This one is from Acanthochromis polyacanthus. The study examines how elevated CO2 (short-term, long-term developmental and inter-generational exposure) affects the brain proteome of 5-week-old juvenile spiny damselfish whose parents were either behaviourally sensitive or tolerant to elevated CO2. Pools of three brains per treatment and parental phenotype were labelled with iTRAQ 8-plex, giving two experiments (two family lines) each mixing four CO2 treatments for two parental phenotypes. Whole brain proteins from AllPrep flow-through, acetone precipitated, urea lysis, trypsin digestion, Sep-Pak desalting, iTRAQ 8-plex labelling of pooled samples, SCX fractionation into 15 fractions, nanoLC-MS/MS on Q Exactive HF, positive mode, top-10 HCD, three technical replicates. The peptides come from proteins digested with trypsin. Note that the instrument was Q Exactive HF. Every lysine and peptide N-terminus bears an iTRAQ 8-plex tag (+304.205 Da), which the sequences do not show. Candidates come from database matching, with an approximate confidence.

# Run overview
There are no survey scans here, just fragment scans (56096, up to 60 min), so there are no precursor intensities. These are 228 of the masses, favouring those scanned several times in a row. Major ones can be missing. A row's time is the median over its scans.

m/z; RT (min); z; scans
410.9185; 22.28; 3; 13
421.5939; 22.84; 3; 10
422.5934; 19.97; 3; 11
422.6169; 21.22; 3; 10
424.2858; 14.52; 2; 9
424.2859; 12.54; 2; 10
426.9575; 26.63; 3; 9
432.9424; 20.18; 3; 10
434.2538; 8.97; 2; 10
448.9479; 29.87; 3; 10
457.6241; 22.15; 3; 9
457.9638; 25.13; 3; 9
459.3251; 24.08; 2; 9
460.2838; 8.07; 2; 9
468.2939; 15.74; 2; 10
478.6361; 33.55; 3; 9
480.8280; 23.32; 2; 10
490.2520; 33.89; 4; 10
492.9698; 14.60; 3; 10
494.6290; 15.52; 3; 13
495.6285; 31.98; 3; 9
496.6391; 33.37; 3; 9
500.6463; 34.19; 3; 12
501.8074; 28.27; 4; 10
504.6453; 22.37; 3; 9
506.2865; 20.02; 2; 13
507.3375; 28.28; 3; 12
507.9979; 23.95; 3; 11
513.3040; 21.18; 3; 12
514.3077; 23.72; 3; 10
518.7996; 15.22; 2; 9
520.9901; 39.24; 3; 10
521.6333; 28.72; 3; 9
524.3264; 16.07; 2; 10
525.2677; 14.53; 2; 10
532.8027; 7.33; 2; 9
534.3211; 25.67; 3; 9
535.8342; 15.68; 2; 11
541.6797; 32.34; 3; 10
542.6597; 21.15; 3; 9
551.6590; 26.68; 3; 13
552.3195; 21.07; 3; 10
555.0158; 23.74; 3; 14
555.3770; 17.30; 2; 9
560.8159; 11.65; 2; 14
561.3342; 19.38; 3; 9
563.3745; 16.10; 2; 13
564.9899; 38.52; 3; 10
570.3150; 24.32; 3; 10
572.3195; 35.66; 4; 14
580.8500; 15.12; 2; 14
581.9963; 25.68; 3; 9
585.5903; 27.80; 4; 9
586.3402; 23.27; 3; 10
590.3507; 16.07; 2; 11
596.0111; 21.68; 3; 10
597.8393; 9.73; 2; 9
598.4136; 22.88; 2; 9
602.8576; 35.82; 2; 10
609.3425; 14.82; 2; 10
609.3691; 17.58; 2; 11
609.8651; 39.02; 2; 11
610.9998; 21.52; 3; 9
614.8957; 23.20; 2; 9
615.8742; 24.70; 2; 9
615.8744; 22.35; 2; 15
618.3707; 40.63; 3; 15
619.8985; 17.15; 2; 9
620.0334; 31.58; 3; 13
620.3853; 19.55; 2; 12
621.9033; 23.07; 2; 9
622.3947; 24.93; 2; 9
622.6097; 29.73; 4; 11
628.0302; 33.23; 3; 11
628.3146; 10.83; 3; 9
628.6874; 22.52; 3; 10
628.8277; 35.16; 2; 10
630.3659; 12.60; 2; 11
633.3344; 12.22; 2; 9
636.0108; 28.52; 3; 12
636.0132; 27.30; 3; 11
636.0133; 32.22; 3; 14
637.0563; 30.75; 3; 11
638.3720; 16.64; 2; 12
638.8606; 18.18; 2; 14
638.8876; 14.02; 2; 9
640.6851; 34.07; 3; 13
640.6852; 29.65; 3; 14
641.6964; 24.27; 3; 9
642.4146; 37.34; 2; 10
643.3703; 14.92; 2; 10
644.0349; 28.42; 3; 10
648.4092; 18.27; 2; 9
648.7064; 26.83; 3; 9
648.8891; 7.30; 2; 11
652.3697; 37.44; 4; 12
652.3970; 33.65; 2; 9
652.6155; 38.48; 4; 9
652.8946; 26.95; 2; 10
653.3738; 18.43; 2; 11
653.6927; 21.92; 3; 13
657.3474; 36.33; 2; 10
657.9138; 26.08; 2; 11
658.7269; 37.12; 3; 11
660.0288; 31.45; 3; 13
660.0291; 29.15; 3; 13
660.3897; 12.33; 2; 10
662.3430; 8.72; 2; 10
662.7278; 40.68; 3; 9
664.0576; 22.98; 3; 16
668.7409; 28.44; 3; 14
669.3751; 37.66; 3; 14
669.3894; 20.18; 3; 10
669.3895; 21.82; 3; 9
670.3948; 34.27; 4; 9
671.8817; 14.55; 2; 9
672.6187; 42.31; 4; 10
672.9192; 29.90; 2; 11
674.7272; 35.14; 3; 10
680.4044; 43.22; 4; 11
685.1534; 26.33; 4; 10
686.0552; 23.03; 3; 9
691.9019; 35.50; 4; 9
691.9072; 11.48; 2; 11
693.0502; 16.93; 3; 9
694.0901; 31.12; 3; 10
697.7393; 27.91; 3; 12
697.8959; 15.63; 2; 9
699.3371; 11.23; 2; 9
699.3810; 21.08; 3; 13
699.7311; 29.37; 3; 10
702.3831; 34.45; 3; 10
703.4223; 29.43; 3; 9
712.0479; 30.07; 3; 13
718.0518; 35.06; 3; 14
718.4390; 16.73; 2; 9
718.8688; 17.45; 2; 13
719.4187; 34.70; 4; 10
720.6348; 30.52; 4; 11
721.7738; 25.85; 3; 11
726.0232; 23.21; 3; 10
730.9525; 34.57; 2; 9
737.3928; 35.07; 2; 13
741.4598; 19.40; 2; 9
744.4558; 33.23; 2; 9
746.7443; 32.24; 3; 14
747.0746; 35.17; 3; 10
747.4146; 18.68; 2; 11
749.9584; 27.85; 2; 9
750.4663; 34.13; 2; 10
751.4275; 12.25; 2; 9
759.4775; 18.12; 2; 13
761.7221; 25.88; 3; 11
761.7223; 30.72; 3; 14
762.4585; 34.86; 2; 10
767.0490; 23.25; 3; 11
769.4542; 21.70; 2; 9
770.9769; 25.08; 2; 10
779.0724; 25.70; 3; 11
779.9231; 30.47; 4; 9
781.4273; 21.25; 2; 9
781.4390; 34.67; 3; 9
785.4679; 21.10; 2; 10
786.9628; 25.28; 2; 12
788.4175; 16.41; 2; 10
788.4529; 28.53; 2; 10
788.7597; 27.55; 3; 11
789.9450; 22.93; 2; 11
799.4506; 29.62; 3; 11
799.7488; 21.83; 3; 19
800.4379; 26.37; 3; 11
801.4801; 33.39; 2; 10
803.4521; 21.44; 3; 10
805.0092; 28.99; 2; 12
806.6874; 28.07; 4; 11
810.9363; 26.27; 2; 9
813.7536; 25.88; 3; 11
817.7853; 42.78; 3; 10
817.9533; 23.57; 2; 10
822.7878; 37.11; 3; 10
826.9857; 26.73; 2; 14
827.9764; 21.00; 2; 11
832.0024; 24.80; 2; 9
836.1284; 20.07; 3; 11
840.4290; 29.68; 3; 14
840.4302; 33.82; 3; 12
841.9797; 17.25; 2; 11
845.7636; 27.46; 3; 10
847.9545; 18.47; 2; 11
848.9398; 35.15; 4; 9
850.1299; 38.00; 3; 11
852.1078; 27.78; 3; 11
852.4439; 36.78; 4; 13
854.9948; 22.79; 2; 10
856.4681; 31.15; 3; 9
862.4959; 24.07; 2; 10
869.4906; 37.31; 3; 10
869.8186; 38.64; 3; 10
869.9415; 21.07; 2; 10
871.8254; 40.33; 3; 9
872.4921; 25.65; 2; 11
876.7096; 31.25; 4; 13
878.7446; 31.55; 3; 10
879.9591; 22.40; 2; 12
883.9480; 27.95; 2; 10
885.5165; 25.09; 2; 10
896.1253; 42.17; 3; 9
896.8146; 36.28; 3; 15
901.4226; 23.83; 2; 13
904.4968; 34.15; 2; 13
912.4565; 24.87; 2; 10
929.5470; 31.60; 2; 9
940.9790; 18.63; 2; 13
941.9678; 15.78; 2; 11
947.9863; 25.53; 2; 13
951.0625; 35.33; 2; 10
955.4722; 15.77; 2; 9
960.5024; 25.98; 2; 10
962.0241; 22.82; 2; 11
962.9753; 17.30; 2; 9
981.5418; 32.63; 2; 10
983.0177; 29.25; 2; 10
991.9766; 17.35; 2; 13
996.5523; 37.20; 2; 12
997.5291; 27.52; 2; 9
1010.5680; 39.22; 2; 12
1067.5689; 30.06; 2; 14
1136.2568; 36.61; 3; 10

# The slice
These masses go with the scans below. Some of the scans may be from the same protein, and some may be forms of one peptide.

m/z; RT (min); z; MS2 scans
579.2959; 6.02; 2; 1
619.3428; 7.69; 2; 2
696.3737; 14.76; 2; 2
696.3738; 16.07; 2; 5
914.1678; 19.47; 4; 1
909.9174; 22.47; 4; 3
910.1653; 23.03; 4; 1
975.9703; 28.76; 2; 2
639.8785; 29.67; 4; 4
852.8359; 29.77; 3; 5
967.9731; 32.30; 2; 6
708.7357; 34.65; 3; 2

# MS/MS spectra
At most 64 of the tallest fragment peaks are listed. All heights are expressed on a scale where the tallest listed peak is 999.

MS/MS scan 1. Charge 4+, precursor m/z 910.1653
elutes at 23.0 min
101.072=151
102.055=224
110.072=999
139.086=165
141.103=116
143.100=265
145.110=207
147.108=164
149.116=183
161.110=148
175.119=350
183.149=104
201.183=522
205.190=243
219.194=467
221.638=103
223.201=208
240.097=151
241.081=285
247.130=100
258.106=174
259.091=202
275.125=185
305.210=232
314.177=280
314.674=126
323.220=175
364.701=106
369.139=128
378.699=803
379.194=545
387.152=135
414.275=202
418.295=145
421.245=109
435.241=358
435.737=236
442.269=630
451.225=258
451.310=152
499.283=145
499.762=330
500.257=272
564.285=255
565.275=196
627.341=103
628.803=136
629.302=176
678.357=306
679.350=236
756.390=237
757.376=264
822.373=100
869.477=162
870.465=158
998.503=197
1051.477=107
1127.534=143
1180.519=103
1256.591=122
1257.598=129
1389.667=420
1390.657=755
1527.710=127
Peak annotations: 175.12: y1, 451.23: y3, 565.28: y4, 678.36: y5, 1051.48: y8, 1180.52: y9, 1390.66: y11, 1527.71: y12, 442.27: b1, 221.64: b1(2+), 499.28: b2, 627.34: b3, 314.18: b3(2+), 756.39: b4, 378.70: b4(2+), 869.48: b5, 435.24: b5(2+), 998.50: b6, 499.76: b6(2+), 564.29: b7(2+), 1256.59: b8, 628.80: b8(2+), 414.28: a1, 240.10: int. QE-H2O, 241.08: int. EE-H2O, 247.13: int. HH-CO, 258.11: int. QE, 259.09: int. EE, 275.13: int. HH, 369.14: int. EEQ-H2O, 387.15: int. EEQ, 101.07: imm. Q, 102.06: imm. E, 110.07: imm. H, 305.21: tag ion, 629.30: b8(2+) isotope, 1257.60: b8 isotope
Proposed peptide: HGQELEEEQEEMAEHHPLEQ[+0.9840]EDLNFER
Probability correct: 75%
Alternatives: HGQELEEEQEEMAEHHPLEQEDLN[+0.9840]FER 15%
These differ only in where the modification sits.
From: Sodium/potassium-transporting ATPase subunit beta (A0A3Q1GEV4)

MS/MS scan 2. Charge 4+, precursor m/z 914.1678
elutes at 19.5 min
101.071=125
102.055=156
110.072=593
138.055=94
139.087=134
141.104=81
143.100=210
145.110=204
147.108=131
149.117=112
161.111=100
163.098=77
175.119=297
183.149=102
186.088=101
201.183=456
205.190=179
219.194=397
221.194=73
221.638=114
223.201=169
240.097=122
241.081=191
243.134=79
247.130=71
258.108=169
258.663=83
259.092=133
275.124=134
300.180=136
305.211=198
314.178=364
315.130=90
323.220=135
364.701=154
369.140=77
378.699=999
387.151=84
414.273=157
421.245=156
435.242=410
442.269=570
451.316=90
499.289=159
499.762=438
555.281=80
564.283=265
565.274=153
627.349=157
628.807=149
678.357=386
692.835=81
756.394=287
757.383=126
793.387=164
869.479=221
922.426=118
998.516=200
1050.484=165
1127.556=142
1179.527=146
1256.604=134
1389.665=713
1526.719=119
Peak annotations: 175.12: y1, 565.27: y4, 678.36: y5, 793.39: y6, 922.43: y7, 1050.48: y8, 1179.53: y9, 1389.67: y11, 1526.72: y12, 442.27: b1, 221.64: b1(2+), 499.29: b2, 627.35: b3, 314.18: b3(2+), 756.39: b4, 378.70: b4(2+), 869.48: b5, 435.24: b5(2+), 998.52: b6, 499.76: b6(2+), 1127.56: b7, 564.28: b7(2+), 1256.60: b8, 628.81: b8(2+), 692.84: b9(2+), 555.28: b7-H2O(2+), 414.27: a1, 186.09: int. GQ, 240.10: int. QE-H2O, 241.08: int. EE-H2O, 243.13: int. EL, 247.13: int. HH-CO, 258.11: int. QE, 259.09: int. EE, 275.12: int. HH, 315.13: int. GQE, 369.14: int. EEQ-H2O, 387.15: int. EEQ, 101.07: imm. Q, 102.06: imm. E, 110.07: imm. H, 305.21: tag ion
Proposed peptide: HGQELEEEQEEM[+15.9949]AEHHPLEQEDLNFER at M+1
Probability correct: 98%
Alternatives: none close
From: Sodium/potassium-transporting ATPase subunit beta (A0A3Q1GEV4)

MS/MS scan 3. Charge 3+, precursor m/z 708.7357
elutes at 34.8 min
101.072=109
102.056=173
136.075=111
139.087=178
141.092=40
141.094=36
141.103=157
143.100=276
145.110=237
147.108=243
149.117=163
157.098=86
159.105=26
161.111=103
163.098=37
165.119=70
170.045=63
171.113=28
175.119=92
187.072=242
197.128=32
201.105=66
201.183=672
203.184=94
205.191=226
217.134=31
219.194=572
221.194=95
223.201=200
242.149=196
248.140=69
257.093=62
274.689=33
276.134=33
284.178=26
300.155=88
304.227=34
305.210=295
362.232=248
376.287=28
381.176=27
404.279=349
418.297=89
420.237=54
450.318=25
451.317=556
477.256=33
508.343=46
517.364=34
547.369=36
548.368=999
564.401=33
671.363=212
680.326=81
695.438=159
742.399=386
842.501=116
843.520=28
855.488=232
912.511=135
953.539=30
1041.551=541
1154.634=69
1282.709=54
Peak annotations: 451.32: y1, 548.37: y2, 274.69: y2(2+), 695.44: y3, 842.50: y4, 362.23: b1, 671.36: b4, 742.40: b5, 855.49: b6, 912.51: b7, 1041.55: b8, 1154.63: b9, 1282.71: b10, 953.54: y5-NH3, 242.15: int. ALG, 300.16: int. DAL, 381.18: int. PPDA, 101.07: imm. Q, 102.06: imm. E, 305.21: tag ion
Proposed peptide: GPPDALGEIQFFPK
Probability correct: 99%
Alternatives: none close
From: Sodium/potassium-transporting ATPase subunit beta (A0A3Q1GEV4)

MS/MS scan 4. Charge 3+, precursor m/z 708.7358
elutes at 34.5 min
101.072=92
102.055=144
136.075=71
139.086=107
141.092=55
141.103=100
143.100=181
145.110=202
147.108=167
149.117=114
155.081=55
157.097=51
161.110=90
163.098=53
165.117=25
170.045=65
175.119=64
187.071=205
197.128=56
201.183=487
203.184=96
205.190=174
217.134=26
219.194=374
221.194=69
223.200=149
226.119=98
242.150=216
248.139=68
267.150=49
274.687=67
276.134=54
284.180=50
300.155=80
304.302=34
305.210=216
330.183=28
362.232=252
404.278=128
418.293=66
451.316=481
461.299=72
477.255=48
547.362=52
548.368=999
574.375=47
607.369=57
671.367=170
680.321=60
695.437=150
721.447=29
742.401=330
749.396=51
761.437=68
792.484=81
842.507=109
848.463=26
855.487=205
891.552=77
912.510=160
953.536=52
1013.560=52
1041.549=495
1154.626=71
Same precursor as scan 3 and at about the same time. Shared peaks include that scan's b7, b8, b9, y1, y2, y2(2+), y3 and y4.
Peak annotations: 451.32: y1, 548.37: y2, 274.69: y2(2+), 695.44: y3, 842.51: y4, 362.23: b1, 671.37: b4, 742.40: b5, 855.49: b6, 912.51: b7, 1041.55: b8, 1154.63: b9, 953.54: y5-NH3, 1013.56: a8, 187.07: int. DA, 242.15: int. IQ, 248.14: int. QF-CO, 276.13: int. QF, 300.16: int. DAL, 101.07: imm. Q, 102.06: imm. E, 305.21: tag ion
Proposed peptide: GPPDALGEIQFFPK
Probability correct: 99%
Alternatives: none close
From: Sodium/potassium-transporting ATPase subunit beta (A0A3Q1GEV4)

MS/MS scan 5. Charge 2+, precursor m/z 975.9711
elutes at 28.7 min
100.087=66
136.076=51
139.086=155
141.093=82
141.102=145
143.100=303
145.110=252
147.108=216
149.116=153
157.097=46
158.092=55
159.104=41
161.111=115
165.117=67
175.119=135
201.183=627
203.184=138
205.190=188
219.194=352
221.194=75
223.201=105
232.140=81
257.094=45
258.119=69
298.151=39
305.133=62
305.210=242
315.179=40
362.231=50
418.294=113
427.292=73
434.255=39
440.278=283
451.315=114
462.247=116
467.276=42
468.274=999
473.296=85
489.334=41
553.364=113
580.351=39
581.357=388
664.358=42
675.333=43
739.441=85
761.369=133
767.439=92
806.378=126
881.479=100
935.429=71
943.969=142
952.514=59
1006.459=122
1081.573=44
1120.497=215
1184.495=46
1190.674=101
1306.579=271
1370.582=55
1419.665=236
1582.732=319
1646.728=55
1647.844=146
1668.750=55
Peak annotations: 175.12: y1, 232.14: y2, 1184.50: y10, 1370.58: y11, 468.27: b1, 581.36: b2, 767.44: b3, 881.48: b4, 952.51: b5, 1081.57: b6, 158.09: y1-NH3, 315.18: y3-CH4SO, 462.25: y4-CH4SO, 806.38: y7-CH4SO, 1006.46: y9-CH4SO, 1120.50: y10-CH4SO, 1306.58: y11-CH4SO, 1419.67: y12-CH4SO, 440.28: a1, 553.36: a2, 739.44: a3, 943.97: precursor-CH4SO(2+), 136.08: imm. Y, 305.21: tag ion
Proposed peptide: YLWNAETNEFM[+15.9949]GR
Probability correct: 99%
Alternatives: none close
From: Sodium/potassium-transporting ATPase subunit beta (A0A3Q1GEV4)

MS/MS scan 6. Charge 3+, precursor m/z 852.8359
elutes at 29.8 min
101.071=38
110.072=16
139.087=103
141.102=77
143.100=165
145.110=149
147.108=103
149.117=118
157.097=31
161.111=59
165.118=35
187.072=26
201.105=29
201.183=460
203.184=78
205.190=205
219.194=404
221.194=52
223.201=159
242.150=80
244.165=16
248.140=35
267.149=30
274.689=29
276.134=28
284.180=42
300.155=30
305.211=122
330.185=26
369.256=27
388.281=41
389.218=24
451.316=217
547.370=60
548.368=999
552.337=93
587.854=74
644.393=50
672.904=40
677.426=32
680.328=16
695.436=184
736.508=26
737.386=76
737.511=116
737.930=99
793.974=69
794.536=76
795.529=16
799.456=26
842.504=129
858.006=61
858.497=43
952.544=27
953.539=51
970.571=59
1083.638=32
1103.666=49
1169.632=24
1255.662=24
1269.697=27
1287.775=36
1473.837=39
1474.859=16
Against scan 4, the neutral mass is about 432.30 Da heavier. Shared peaks include that scan's y1, y2, y2(2+), y3 and y4. Shifted by that mass: scan 4's b1 to 794.54 (b2 here), b4 to 1103.67 (b5 here), b6 to 1287.78 (b7 here), b8 to 1473.84 (b9 here).
Peak annotations: 451.32: y1, 548.37: y2, 274.69: y2(2+), 695.44: y3, 842.50: y4, 970.57: y5, 1083.64: y6, 1269.70: y8, 737.51: b1, 369.26: b1(2+), 794.54: b2, 1103.67: b5, 552.34: b5(2+), 587.85: b6(2+), 1287.78: b7, 644.39: b7(2+), 672.90: b8(2+), 1473.84: b9, 793.97: b10(2+), 858.01: b11(2+), 677.43: y3-H2O, 953.54: y5-NH3, 187.07: int. DA, 242.15: int. IQ, 248.14: int. QF-CO, 276.13: int. QF, 300.16: int. DAL, 389.22: int. IQF, 101.07: imm. Q, 305.21: tag ion
Proposed peptide: KGPPDALGEIQFFPK
Probability correct: 99%
Alternatives: none close
From: Sodium/potassium-transporting ATPase subunit beta (A0A3Q1GEV4)

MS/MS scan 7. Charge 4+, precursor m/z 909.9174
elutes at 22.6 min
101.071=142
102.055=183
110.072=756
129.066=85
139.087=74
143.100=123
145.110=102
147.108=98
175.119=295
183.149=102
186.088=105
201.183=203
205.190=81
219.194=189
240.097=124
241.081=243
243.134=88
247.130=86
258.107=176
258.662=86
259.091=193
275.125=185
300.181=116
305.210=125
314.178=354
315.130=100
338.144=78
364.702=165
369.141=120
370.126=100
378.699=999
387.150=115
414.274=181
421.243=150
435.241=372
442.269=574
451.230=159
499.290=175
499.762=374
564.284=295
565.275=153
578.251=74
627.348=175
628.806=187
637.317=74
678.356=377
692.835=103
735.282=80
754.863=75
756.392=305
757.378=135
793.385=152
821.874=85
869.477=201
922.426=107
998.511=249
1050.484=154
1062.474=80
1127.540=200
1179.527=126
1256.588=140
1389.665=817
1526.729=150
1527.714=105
Peak annotations: 175.12: y1, 451.23: y3, 565.28: y4, 678.36: y5, 793.39: y6, 922.43: y7, 1050.48: y8, 1179.53: y9, 1389.67: y11, 1526.73: y12, 1062.47: y17(2+), 442.27: b1, 499.29: b2, 627.35: b3, 314.18: b3(2+), 756.39: b4, 378.70: b4(2+), 869.48: b5, 435.24: b5(2+), 998.51: b6, 499.76: b6(2+), 564.28: b7(2+), 628.81: b8(2+), 692.84: b9(2+), 821.87: b11(2+), 754.86: y12-H2O(2+), 414.27: a1, 186.09: int. GQ, 240.10: int. QE-H2O, 241.08: int. EE-H2O, 243.13: int. EL, 247.13: int. HH-CO, 258.11: int. QE, 259.09: int. EE, 275.13: int. HH, 315.13: int. GQE, 338.14: int. AEH, 369.14: int. EEQ-H2O, 387.15: int. EEQ, 101.07: imm. Q, 102.06: imm. E, 110.07: imm. H, 305.21: tag ion
Proposed peptide: HGQELEEEQEEMAEHHPLEQEDLNFER
Probability correct: 99%
Alternatives: none close
From: Sodium/potassium-transporting ATPase subunit beta (A0A3Q1GEV4)

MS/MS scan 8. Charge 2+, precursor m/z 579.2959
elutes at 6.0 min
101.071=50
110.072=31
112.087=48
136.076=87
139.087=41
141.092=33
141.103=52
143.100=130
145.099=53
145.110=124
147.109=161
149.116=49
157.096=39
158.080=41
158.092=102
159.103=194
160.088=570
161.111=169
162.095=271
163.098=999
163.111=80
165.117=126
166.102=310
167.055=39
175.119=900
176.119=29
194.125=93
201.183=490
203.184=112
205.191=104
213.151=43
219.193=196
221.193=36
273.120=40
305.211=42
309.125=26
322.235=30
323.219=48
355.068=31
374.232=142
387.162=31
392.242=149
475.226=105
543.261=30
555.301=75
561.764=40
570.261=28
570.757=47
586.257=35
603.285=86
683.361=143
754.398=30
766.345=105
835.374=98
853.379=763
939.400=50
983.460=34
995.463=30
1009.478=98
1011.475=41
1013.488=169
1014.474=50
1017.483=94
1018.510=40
Peak annotations: 175.12: y1, 475.23: y4, 603.29: y5, 766.35: y6, 392.24: b1, 555.30: b2, 683.36: b3, 754.40: b4, 983.46: b6, 158.09: y1-NH3, 273.12: y2-NH3, 387.16: y3-NH3, 586.26: y5-NH3, 101.07: imm. Q, 112.09: imm. R-NH3, 136.08: imm. Y, 305.21: tag ion
Proposed peptide: SYQANDR
Probability correct: 99%
Alternatives: none close
From: Synaptosomal-associated protein 29 (A0A3Q1EKN3)

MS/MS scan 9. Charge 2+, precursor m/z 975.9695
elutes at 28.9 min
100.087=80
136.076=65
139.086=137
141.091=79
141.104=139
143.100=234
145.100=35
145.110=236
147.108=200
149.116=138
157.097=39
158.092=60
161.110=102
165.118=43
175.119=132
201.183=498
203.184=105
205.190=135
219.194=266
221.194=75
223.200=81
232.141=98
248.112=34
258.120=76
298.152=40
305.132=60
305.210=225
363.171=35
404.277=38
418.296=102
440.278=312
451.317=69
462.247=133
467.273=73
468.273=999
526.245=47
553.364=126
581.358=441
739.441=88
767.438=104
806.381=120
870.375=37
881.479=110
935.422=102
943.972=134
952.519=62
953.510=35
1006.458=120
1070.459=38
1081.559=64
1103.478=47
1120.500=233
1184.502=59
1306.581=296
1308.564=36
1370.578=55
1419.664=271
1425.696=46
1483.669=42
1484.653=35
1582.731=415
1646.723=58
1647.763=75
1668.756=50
Same precursor as scan 5 and at about the same time. Recurring here: scan 5's b3, b4, b5, b6, y1, y2, y10 and y11.
Peak annotations: 175.12: y1, 232.14: y2, 526.25: y4, 870.38: y7, 1070.46: y9, 1184.50: y10, 1370.58: y11, 1483.67: y12, 468.27: b1, 581.36: b2, 767.44: b3, 881.48: b4, 952.52: b5, 1081.56: b6, 1425.70: b9, 158.09: y1-NH3, 462.25: y4-CH4SO, 806.38: y7-CH4SO, 935.42: y8-CH4SO, 1006.46: y9-CH4SO, 1120.50: y10-CH4SO, 1306.58: y11-CH4SO, 1419.66: y12-CH4SO, 440.28: a1, 553.36: a2, 739.44: a3, 943.97: precursor-CH4SO(2+), 136.08: imm. Y, 305.21: tag ion
Proposed peptide: YLWNAETNEFM[+15.9949]GR
Probability correct: 99%
Alternatives: none close
From: Sodium/potassium-transporting ATPase subunit beta (A0A3Q1GEV4)

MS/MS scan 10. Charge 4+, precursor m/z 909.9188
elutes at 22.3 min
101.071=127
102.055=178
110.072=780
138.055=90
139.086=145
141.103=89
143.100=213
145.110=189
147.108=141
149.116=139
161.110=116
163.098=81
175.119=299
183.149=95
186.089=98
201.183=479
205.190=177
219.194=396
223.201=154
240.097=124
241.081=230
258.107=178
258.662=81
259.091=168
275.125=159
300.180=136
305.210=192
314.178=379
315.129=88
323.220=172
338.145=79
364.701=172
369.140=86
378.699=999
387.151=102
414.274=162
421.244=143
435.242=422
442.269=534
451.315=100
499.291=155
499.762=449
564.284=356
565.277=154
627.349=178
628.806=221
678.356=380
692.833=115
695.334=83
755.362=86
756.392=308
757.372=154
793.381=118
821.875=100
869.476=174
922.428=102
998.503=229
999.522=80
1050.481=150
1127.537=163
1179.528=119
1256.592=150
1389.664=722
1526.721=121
Same precursor as scan 7 and at about the same time. Shared peaks include that scan's y4, y5, y6, y7, y8, y9, y11 and y12.
Peak annotations: 175.12: y1, 565.28: y4, 678.36: y5, 793.38: y6, 922.43: y7, 1050.48: y8, 1179.53: y9, 1389.66: y11, 695.33: y11(2+), 1526.72: y12, 442.27: b1, 499.29: b2, 627.35: b3, 314.18: b3(2+), 756.39: b4, 378.70: b4(2+), 869.48: b5, 435.24: b5(2+), 499.76: b6(2+), 564.28: b7(2+), 1256.59: b8, 628.81: b8(2+), 692.83: b9(2+), 821.88: b11(2+), 414.27: a1, 186.09: int. GQ, 240.10: int. QE-H2O, 241.08: int. EE-H2O, 258.11: int. QE, 259.09: int. EE, 275.13: int. HH, 315.13: int. GQE, 338.15: int. AEH, 369.14: int. EEQ-H2O, 387.15: int. EEQ, 101.07: imm. Q, 102.06: imm. E, 110.07: imm. H, 305.21: tag ion
Proposed peptide: HGQELEEEQEEMAEHHPLEQEDLNFER
Probability correct: 99%
Alternatives: none close
From: Sodium/potassium-transporting ATPase subunit beta (A0A3Q1GEV4)

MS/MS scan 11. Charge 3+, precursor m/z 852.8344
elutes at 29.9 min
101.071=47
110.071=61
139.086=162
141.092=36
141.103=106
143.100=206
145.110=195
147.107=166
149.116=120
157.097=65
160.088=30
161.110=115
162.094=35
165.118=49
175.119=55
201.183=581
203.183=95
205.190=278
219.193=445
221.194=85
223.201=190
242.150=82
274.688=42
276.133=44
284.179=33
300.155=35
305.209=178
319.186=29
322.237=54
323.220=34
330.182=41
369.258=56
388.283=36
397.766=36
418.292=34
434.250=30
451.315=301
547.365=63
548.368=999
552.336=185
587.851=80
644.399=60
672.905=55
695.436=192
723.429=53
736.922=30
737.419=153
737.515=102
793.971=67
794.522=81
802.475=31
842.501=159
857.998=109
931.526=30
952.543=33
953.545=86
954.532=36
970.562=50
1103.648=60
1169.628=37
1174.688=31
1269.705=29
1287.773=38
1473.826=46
Same precursor as scan 6 and at about the same time. Shared peaks include scan 6's b11(2+), y1, y2, y2(2+), y3, y4, y5 and y8.
Peak annotations: 451.32: y1, 548.37: y2, 274.69: y2(2+), 695.44: y3, 842.50: y4, 970.56: y5, 1269.71: y8, 737.52: b1, 369.26: b1(2+), 794.52: b2, 397.77: b2(2+), 1103.65: b5, 552.34: b5(2+), 1174.69: b6, 587.85: b6(2+), 1287.77: b7, 644.40: b7(2+), 672.91: b8(2+), 1473.83: b9, 737.42: b9(2+), 793.97: b10(2+), 858.00: b11(2+), 931.53: b12(2+), 953.55: y5-NH3, 242.15: int. IQ, 276.13: int. QF, 300.16: int. DAL, 101.07: imm. Q, 305.21: tag ion
Proposed peptide: KGPPDALGEIQFFPK
Probability correct: 99%
Alternatives: none close
From: Sodium/potassium-transporting ATPase subunit beta (A0A3Q1GEV4)

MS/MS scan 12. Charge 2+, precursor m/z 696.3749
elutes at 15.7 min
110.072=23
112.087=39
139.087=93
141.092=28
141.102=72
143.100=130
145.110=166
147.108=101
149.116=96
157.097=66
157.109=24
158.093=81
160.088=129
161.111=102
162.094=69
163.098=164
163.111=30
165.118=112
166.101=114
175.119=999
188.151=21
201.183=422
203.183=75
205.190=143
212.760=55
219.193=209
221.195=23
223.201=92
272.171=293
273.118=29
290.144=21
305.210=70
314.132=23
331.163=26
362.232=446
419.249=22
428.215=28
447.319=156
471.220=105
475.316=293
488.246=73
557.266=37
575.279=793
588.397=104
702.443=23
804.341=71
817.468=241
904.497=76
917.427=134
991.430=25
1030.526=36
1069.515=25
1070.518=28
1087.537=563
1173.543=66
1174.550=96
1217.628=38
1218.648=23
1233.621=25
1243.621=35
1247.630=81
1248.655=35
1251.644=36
Peak annotations: 175.12: y1, 290.14: y2, 488.25: y4, 575.28: y5, 804.34: y7, 917.43: y8, 1030.53: y9, 362.23: b1, 475.32: b2, 588.40: b3, 702.44: b4, 817.47: b5, 904.50: b6, 1217.63: b9, 157.11: y1-H2O, 158.09: y1-NH3, 273.12: y2-NH3, 471.22: y4-NH3, 557.27: y5-H2O, 447.32: a2, 314.13: int. PTD, 112.09: imm. R-NH3, 305.21: tag ion
Proposed peptide: GIINDSPTDR
Probability correct: 99%
Alternatives: none close
From: Sodium/potassium-transporting ATPase subunit beta (A0A3Q1GEV4)

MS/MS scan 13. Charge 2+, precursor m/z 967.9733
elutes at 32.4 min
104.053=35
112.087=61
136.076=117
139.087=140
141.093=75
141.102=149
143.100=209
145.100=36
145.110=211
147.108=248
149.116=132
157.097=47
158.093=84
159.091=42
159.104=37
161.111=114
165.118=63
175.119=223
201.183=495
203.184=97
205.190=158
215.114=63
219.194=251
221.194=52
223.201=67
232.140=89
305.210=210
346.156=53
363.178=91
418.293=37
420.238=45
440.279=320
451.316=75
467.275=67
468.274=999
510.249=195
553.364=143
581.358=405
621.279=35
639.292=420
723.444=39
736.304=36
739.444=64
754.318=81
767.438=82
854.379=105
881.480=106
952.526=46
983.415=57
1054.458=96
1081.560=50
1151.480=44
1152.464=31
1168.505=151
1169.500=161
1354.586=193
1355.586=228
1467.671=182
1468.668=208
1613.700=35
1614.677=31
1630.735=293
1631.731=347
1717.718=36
Against scan 9, the neutral mass is about 15.99 Da lighter. The peaks in common include scan 9's b1, b2, b3, b4, b5, b6, y1 and y2. Shifted by that mass: that scan's y4 to 510.25, y7 to 854.38, y9 to 1054.46, y10 to 1168.51, y11 to 1354.59.
Peak annotations: 175.12: y1, 232.14: y2, 363.18: y3, 510.25: y4, 639.29: y5, 854.38: y7, 983.42: y8, 1054.46: y9, 1168.51: y10, 1354.59: y11, 1467.67: y12, 468.27: b1, 581.36: b2, 767.44: b3, 881.48: b4, 952.53: b5, 1081.56: b6, 158.09: y1-NH3, 215.11: y2-NH3, 346.16: y3-NH3, 621.28: y5-H2O, 736.30: y6-NH3, 1151.48: y10-NH3, 440.28: a1, 553.36: a2, 739.44: a3, 104.05: imm. M, 112.09: imm. R-NH3, 136.08: imm. Y, 159.09: imm. W, 305.21: tag ion, 1169.50: y10 isotope, 1355.59: y11 isotope, 1468.67: y12 isotope
Proposed peptide: YLWNAETNEFMGR
Probability correct: 99%
Alternatives: none close
From: Sodium/potassium-transporting ATPase subunit beta (A0A3Q1GEV4)

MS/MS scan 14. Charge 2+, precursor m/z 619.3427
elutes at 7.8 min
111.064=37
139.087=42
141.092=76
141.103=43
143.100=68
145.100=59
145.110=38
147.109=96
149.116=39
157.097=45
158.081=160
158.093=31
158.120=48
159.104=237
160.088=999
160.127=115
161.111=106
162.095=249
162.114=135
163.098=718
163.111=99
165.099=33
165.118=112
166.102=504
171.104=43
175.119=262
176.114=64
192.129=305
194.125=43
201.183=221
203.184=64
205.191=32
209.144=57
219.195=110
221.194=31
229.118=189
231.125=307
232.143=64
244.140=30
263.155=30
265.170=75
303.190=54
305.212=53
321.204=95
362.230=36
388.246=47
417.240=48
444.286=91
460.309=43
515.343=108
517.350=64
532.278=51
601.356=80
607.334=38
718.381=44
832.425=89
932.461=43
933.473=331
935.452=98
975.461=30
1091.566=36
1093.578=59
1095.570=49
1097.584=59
Peak annotations: 175.12: y1, 532.28: y5, 718.38: y7, 832.43: y8, 607.33: b3, 158.09: y1-NH3, 305.21: tag ion
Proposed peptide: TNSVSAAQR
Probability correct: 90%
Alternatives: none close
From: Guided entry of tail-anchored proteins factor (A0A3Q1EN77)

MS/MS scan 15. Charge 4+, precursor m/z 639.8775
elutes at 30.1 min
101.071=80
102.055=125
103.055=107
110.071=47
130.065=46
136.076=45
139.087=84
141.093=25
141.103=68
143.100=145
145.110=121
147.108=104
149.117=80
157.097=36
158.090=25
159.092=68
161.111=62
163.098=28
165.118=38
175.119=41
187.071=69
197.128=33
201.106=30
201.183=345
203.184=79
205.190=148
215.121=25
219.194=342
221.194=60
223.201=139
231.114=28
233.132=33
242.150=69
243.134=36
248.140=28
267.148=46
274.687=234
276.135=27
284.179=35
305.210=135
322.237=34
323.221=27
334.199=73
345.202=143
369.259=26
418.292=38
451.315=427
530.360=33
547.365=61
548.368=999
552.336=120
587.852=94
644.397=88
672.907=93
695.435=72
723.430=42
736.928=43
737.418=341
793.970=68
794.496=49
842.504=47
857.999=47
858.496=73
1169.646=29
Same neutral mass as scan 11, at another charge and at about the same time. Recurring here: that scan's b9(2+), b10(2+), b11(2+), y1, y2, y2(2+), y3 and y4.
Peak annotations: 451.32: y1, 548.37: y2, 274.69: y2(2+), 695.44: y3, 842.50: y4, 369.26: b1(2+), 552.34: b5(2+), 587.85: b6(2+), 644.40: b7(2+), 672.91: b8(2+), 737.42: b9(2+), 793.97: b10(2+), 858.00: b11(2+), 530.36: y2-H2O, 187.07: int. DA, 242.15: int. IQ, 243.13: int. EI, 248.14: int. QF-CO, 276.14: int. QF, 101.07: imm. Q, 102.06: imm. E, 305.21: tag ion, 858.50: b11(2+) isotope
Proposed peptide: KGPPDALGEIQFFPK
Probability correct: 99%
Alternatives: none close
From: Sodium/potassium-transporting ATPase subunit beta (A0A3Q1GEV4)

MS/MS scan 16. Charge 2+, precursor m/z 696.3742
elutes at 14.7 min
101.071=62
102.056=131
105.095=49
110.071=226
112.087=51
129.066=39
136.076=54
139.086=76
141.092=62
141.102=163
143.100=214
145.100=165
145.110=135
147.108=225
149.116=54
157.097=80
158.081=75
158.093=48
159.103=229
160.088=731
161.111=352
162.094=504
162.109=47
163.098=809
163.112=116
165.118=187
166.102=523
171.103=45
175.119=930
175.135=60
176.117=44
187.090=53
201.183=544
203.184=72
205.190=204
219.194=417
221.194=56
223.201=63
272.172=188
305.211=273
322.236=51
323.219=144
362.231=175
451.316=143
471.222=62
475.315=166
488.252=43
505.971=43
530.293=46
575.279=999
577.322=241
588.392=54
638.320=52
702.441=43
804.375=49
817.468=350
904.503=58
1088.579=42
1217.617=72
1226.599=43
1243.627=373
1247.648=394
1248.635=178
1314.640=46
Same precursor as scan 12. Shared peaks include that scan's b3, b4, b5, b6, b9, y1, y4 and y5.
Peak annotations: 175.12: y1, 488.25: y4, 575.28: y5, 362.23: b1, 475.32: b2, 588.39: b3, 702.44: b4, 817.47: b5, 904.50: b6, 1217.62: b9, 158.09: y1-NH3, 471.22: y4-NH3, 112.09: imm. R-NH3, 305.21: tag ion
Proposed peptide: GIINDSPTDR
Probability correct: 99%
Alternatives: none close
From: Sodium/potassium-transporting ATPase subunit beta (A0A3Q1GEV4)

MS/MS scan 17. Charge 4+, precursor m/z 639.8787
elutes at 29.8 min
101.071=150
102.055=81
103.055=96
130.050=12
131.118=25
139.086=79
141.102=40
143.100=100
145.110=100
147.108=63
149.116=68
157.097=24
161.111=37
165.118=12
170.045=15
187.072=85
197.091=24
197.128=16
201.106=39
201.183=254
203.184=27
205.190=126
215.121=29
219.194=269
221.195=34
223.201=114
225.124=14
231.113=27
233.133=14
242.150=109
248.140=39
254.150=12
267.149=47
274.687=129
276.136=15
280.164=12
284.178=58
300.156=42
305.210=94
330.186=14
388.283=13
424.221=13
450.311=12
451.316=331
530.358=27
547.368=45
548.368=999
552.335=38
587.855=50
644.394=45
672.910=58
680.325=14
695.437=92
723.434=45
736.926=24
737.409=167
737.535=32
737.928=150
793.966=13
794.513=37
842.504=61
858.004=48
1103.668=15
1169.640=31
Same neutral mass as scan 6, at another charge and at about the same time. Recurring here: that scan's b8(2+), b10(2+), b11(2+), y1, y2, y2(2+), y3 and y4.
Peak annotations: 451.32: y1, 548.37: y2, 274.69: y2(2+), 695.44: y3, 842.50: y4, 1103.67: b5, 552.34: b5(2+), 587.86: b6(2+), 644.39: b7(2+), 672.91: b8(2+), 793.97: b10(2+), 858.00: b11(2+), 530.36: y2-H2O, 242.15: int. ALG, 300.16: int. DAL, 101.07: imm. Q, 102.06: imm. E, 305.21: tag ion
Proposed peptide: KGPPDALGEIQFFPK
Probability correct: 99%
Alternatives: none close
From: Sodium/potassium-transporting ATPase subunit beta (A0A3Q1GEV4)

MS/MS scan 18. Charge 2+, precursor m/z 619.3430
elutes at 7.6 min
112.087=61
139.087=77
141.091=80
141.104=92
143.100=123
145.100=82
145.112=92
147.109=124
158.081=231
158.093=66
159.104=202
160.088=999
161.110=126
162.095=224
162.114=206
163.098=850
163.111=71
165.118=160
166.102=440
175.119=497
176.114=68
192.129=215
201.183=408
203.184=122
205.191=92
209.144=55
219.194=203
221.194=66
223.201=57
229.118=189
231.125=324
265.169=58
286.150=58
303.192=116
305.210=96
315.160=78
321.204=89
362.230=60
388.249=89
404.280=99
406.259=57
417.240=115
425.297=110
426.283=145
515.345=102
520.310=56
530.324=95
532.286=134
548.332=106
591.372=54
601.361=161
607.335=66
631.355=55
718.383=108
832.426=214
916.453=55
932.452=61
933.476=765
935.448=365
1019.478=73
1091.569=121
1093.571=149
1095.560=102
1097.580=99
The same precursor as scan 14 and at about the same time. Recurring here: scan 14's b3, y1, y5, y7 and y8.
Peak annotations: 175.12: y1, 532.29: y5, 631.36: y6, 718.38: y7, 832.43: y8, 406.26: b1, 520.31: b2, 607.34: b3, 158.09: y1-NH3, 286.15: y2-NH3, 112.09: imm. R-NH3
Proposed peptide: TNSVSAAQR
Probability correct: 90%
Alternatives: none close
From: Guided entry of tail-anchored proteins factor (A0A3Q1EN77)

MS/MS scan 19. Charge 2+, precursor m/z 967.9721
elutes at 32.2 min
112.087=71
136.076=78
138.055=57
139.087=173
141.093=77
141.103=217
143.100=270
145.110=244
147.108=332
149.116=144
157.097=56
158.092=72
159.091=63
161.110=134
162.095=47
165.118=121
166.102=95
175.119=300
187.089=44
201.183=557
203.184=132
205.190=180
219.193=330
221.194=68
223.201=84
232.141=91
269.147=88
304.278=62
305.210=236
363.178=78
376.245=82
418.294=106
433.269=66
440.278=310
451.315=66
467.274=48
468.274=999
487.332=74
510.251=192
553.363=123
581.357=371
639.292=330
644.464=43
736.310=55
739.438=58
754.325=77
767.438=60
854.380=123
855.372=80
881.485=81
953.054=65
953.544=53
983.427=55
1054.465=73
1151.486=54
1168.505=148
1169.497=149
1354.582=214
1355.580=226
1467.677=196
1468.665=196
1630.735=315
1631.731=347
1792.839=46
Same precursor as scan 13 and at about the same time. Recurring here: scan 13's y4, y5, y7, y8, y9, y10, y11 and y12.
Peak annotations: 175.12: y1, 232.14: y2, 363.18: y3, 510.25: y4, 639.29: y5, 854.38: y7, 983.43: y8, 1054.47: y9, 1168.51: y10, 1354.58: y11, 1467.68: y12, 468.27: b1, 581.36: b2, 767.44: b3, 881.49: b4, 158.09: y1-NH3, 736.31: y6-NH3, 1151.49: y10-NH3, 440.28: a1, 553.36: a2, 739.44: a3, 112.09: imm. R-NH3, 136.08: imm. Y, 159.09: imm. W, 305.21: tag ion, 1355.58: y11 isotope
Proposed peptide: YLWNAETNEFMGR
Probability correct: 99%
Alternatives: none close
From: Sodium/potassium-transporting ATPase subunit beta (A0A3Q1GEV4)

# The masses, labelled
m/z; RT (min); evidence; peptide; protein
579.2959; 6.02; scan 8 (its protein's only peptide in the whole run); SYQANDR; Synaptosomal-associated protein 29 (A0A3Q1EKN3) (rests on one peptide)
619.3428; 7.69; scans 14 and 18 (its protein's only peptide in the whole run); TNSVSAAQR; Guided entry of tail-anchored proteins factor (A0A3Q1EN77) (rests on one peptide)
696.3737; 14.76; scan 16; GIINDSPTDR; Sodium/potassium-transporting ATPase subunit beta (A0A3Q1GEV4)
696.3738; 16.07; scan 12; GIINDSPTDR; Sodium/potassium-transporting ATPase subunit beta (A0A3Q1GEV4)
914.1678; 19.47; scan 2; HGQELEEEQEEM[+15.9949]AEHHPLEQEDLNFER at M+1; Sodium/potassium-transporting ATPase subunit beta (A0A3Q1GEV4)
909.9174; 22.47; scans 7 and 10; HGQELEEEQEEMAEHHPLEQEDLNFER; Sodium/potassium-transporting ATPase subunit beta (A0A3Q1GEV4)
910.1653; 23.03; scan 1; HGQELEEEQEEMAEHHPLEQ[+0.9840]EDLNFER (site uncertain); Sodium/potassium-transporting ATPase subunit beta (A0A3Q1GEV4)
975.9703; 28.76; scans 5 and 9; YLWNAETNEFM[+15.9949]GR; Sodium/potassium-transporting ATPase subunit beta (A0A3Q1GEV4)
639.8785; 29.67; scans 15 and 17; KGPPDALGEIQFFPK; Sodium/potassium-transporting ATPase subunit beta (A0A3Q1GEV4)
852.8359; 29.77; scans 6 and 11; KGPPDALGEIQFFPK; Sodium/potassium-transporting ATPase subunit beta (A0A3Q1GEV4)
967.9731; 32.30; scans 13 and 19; YLWNAETNEFMGR; Sodium/potassium-transporting ATPase subunit beta (A0A3Q1GEV4)
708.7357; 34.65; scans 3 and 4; GPPDALGEIQFFPK; Sodium/potassium-transporting ATPase subunit beta (A0A3Q1GEV4)

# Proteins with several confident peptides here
- Scans 1, 2, 3, 4, 5, 6, 7, 9, 10, 11, 12, 13, 15, 16, 17 and 19: 5 peptides of Sodium/potassium-transporting ATPase subunit beta (A0A3Q1GEV4). These scans cover residues 31-57, 78-90, 260-274 and 321-330 of its 343 residues.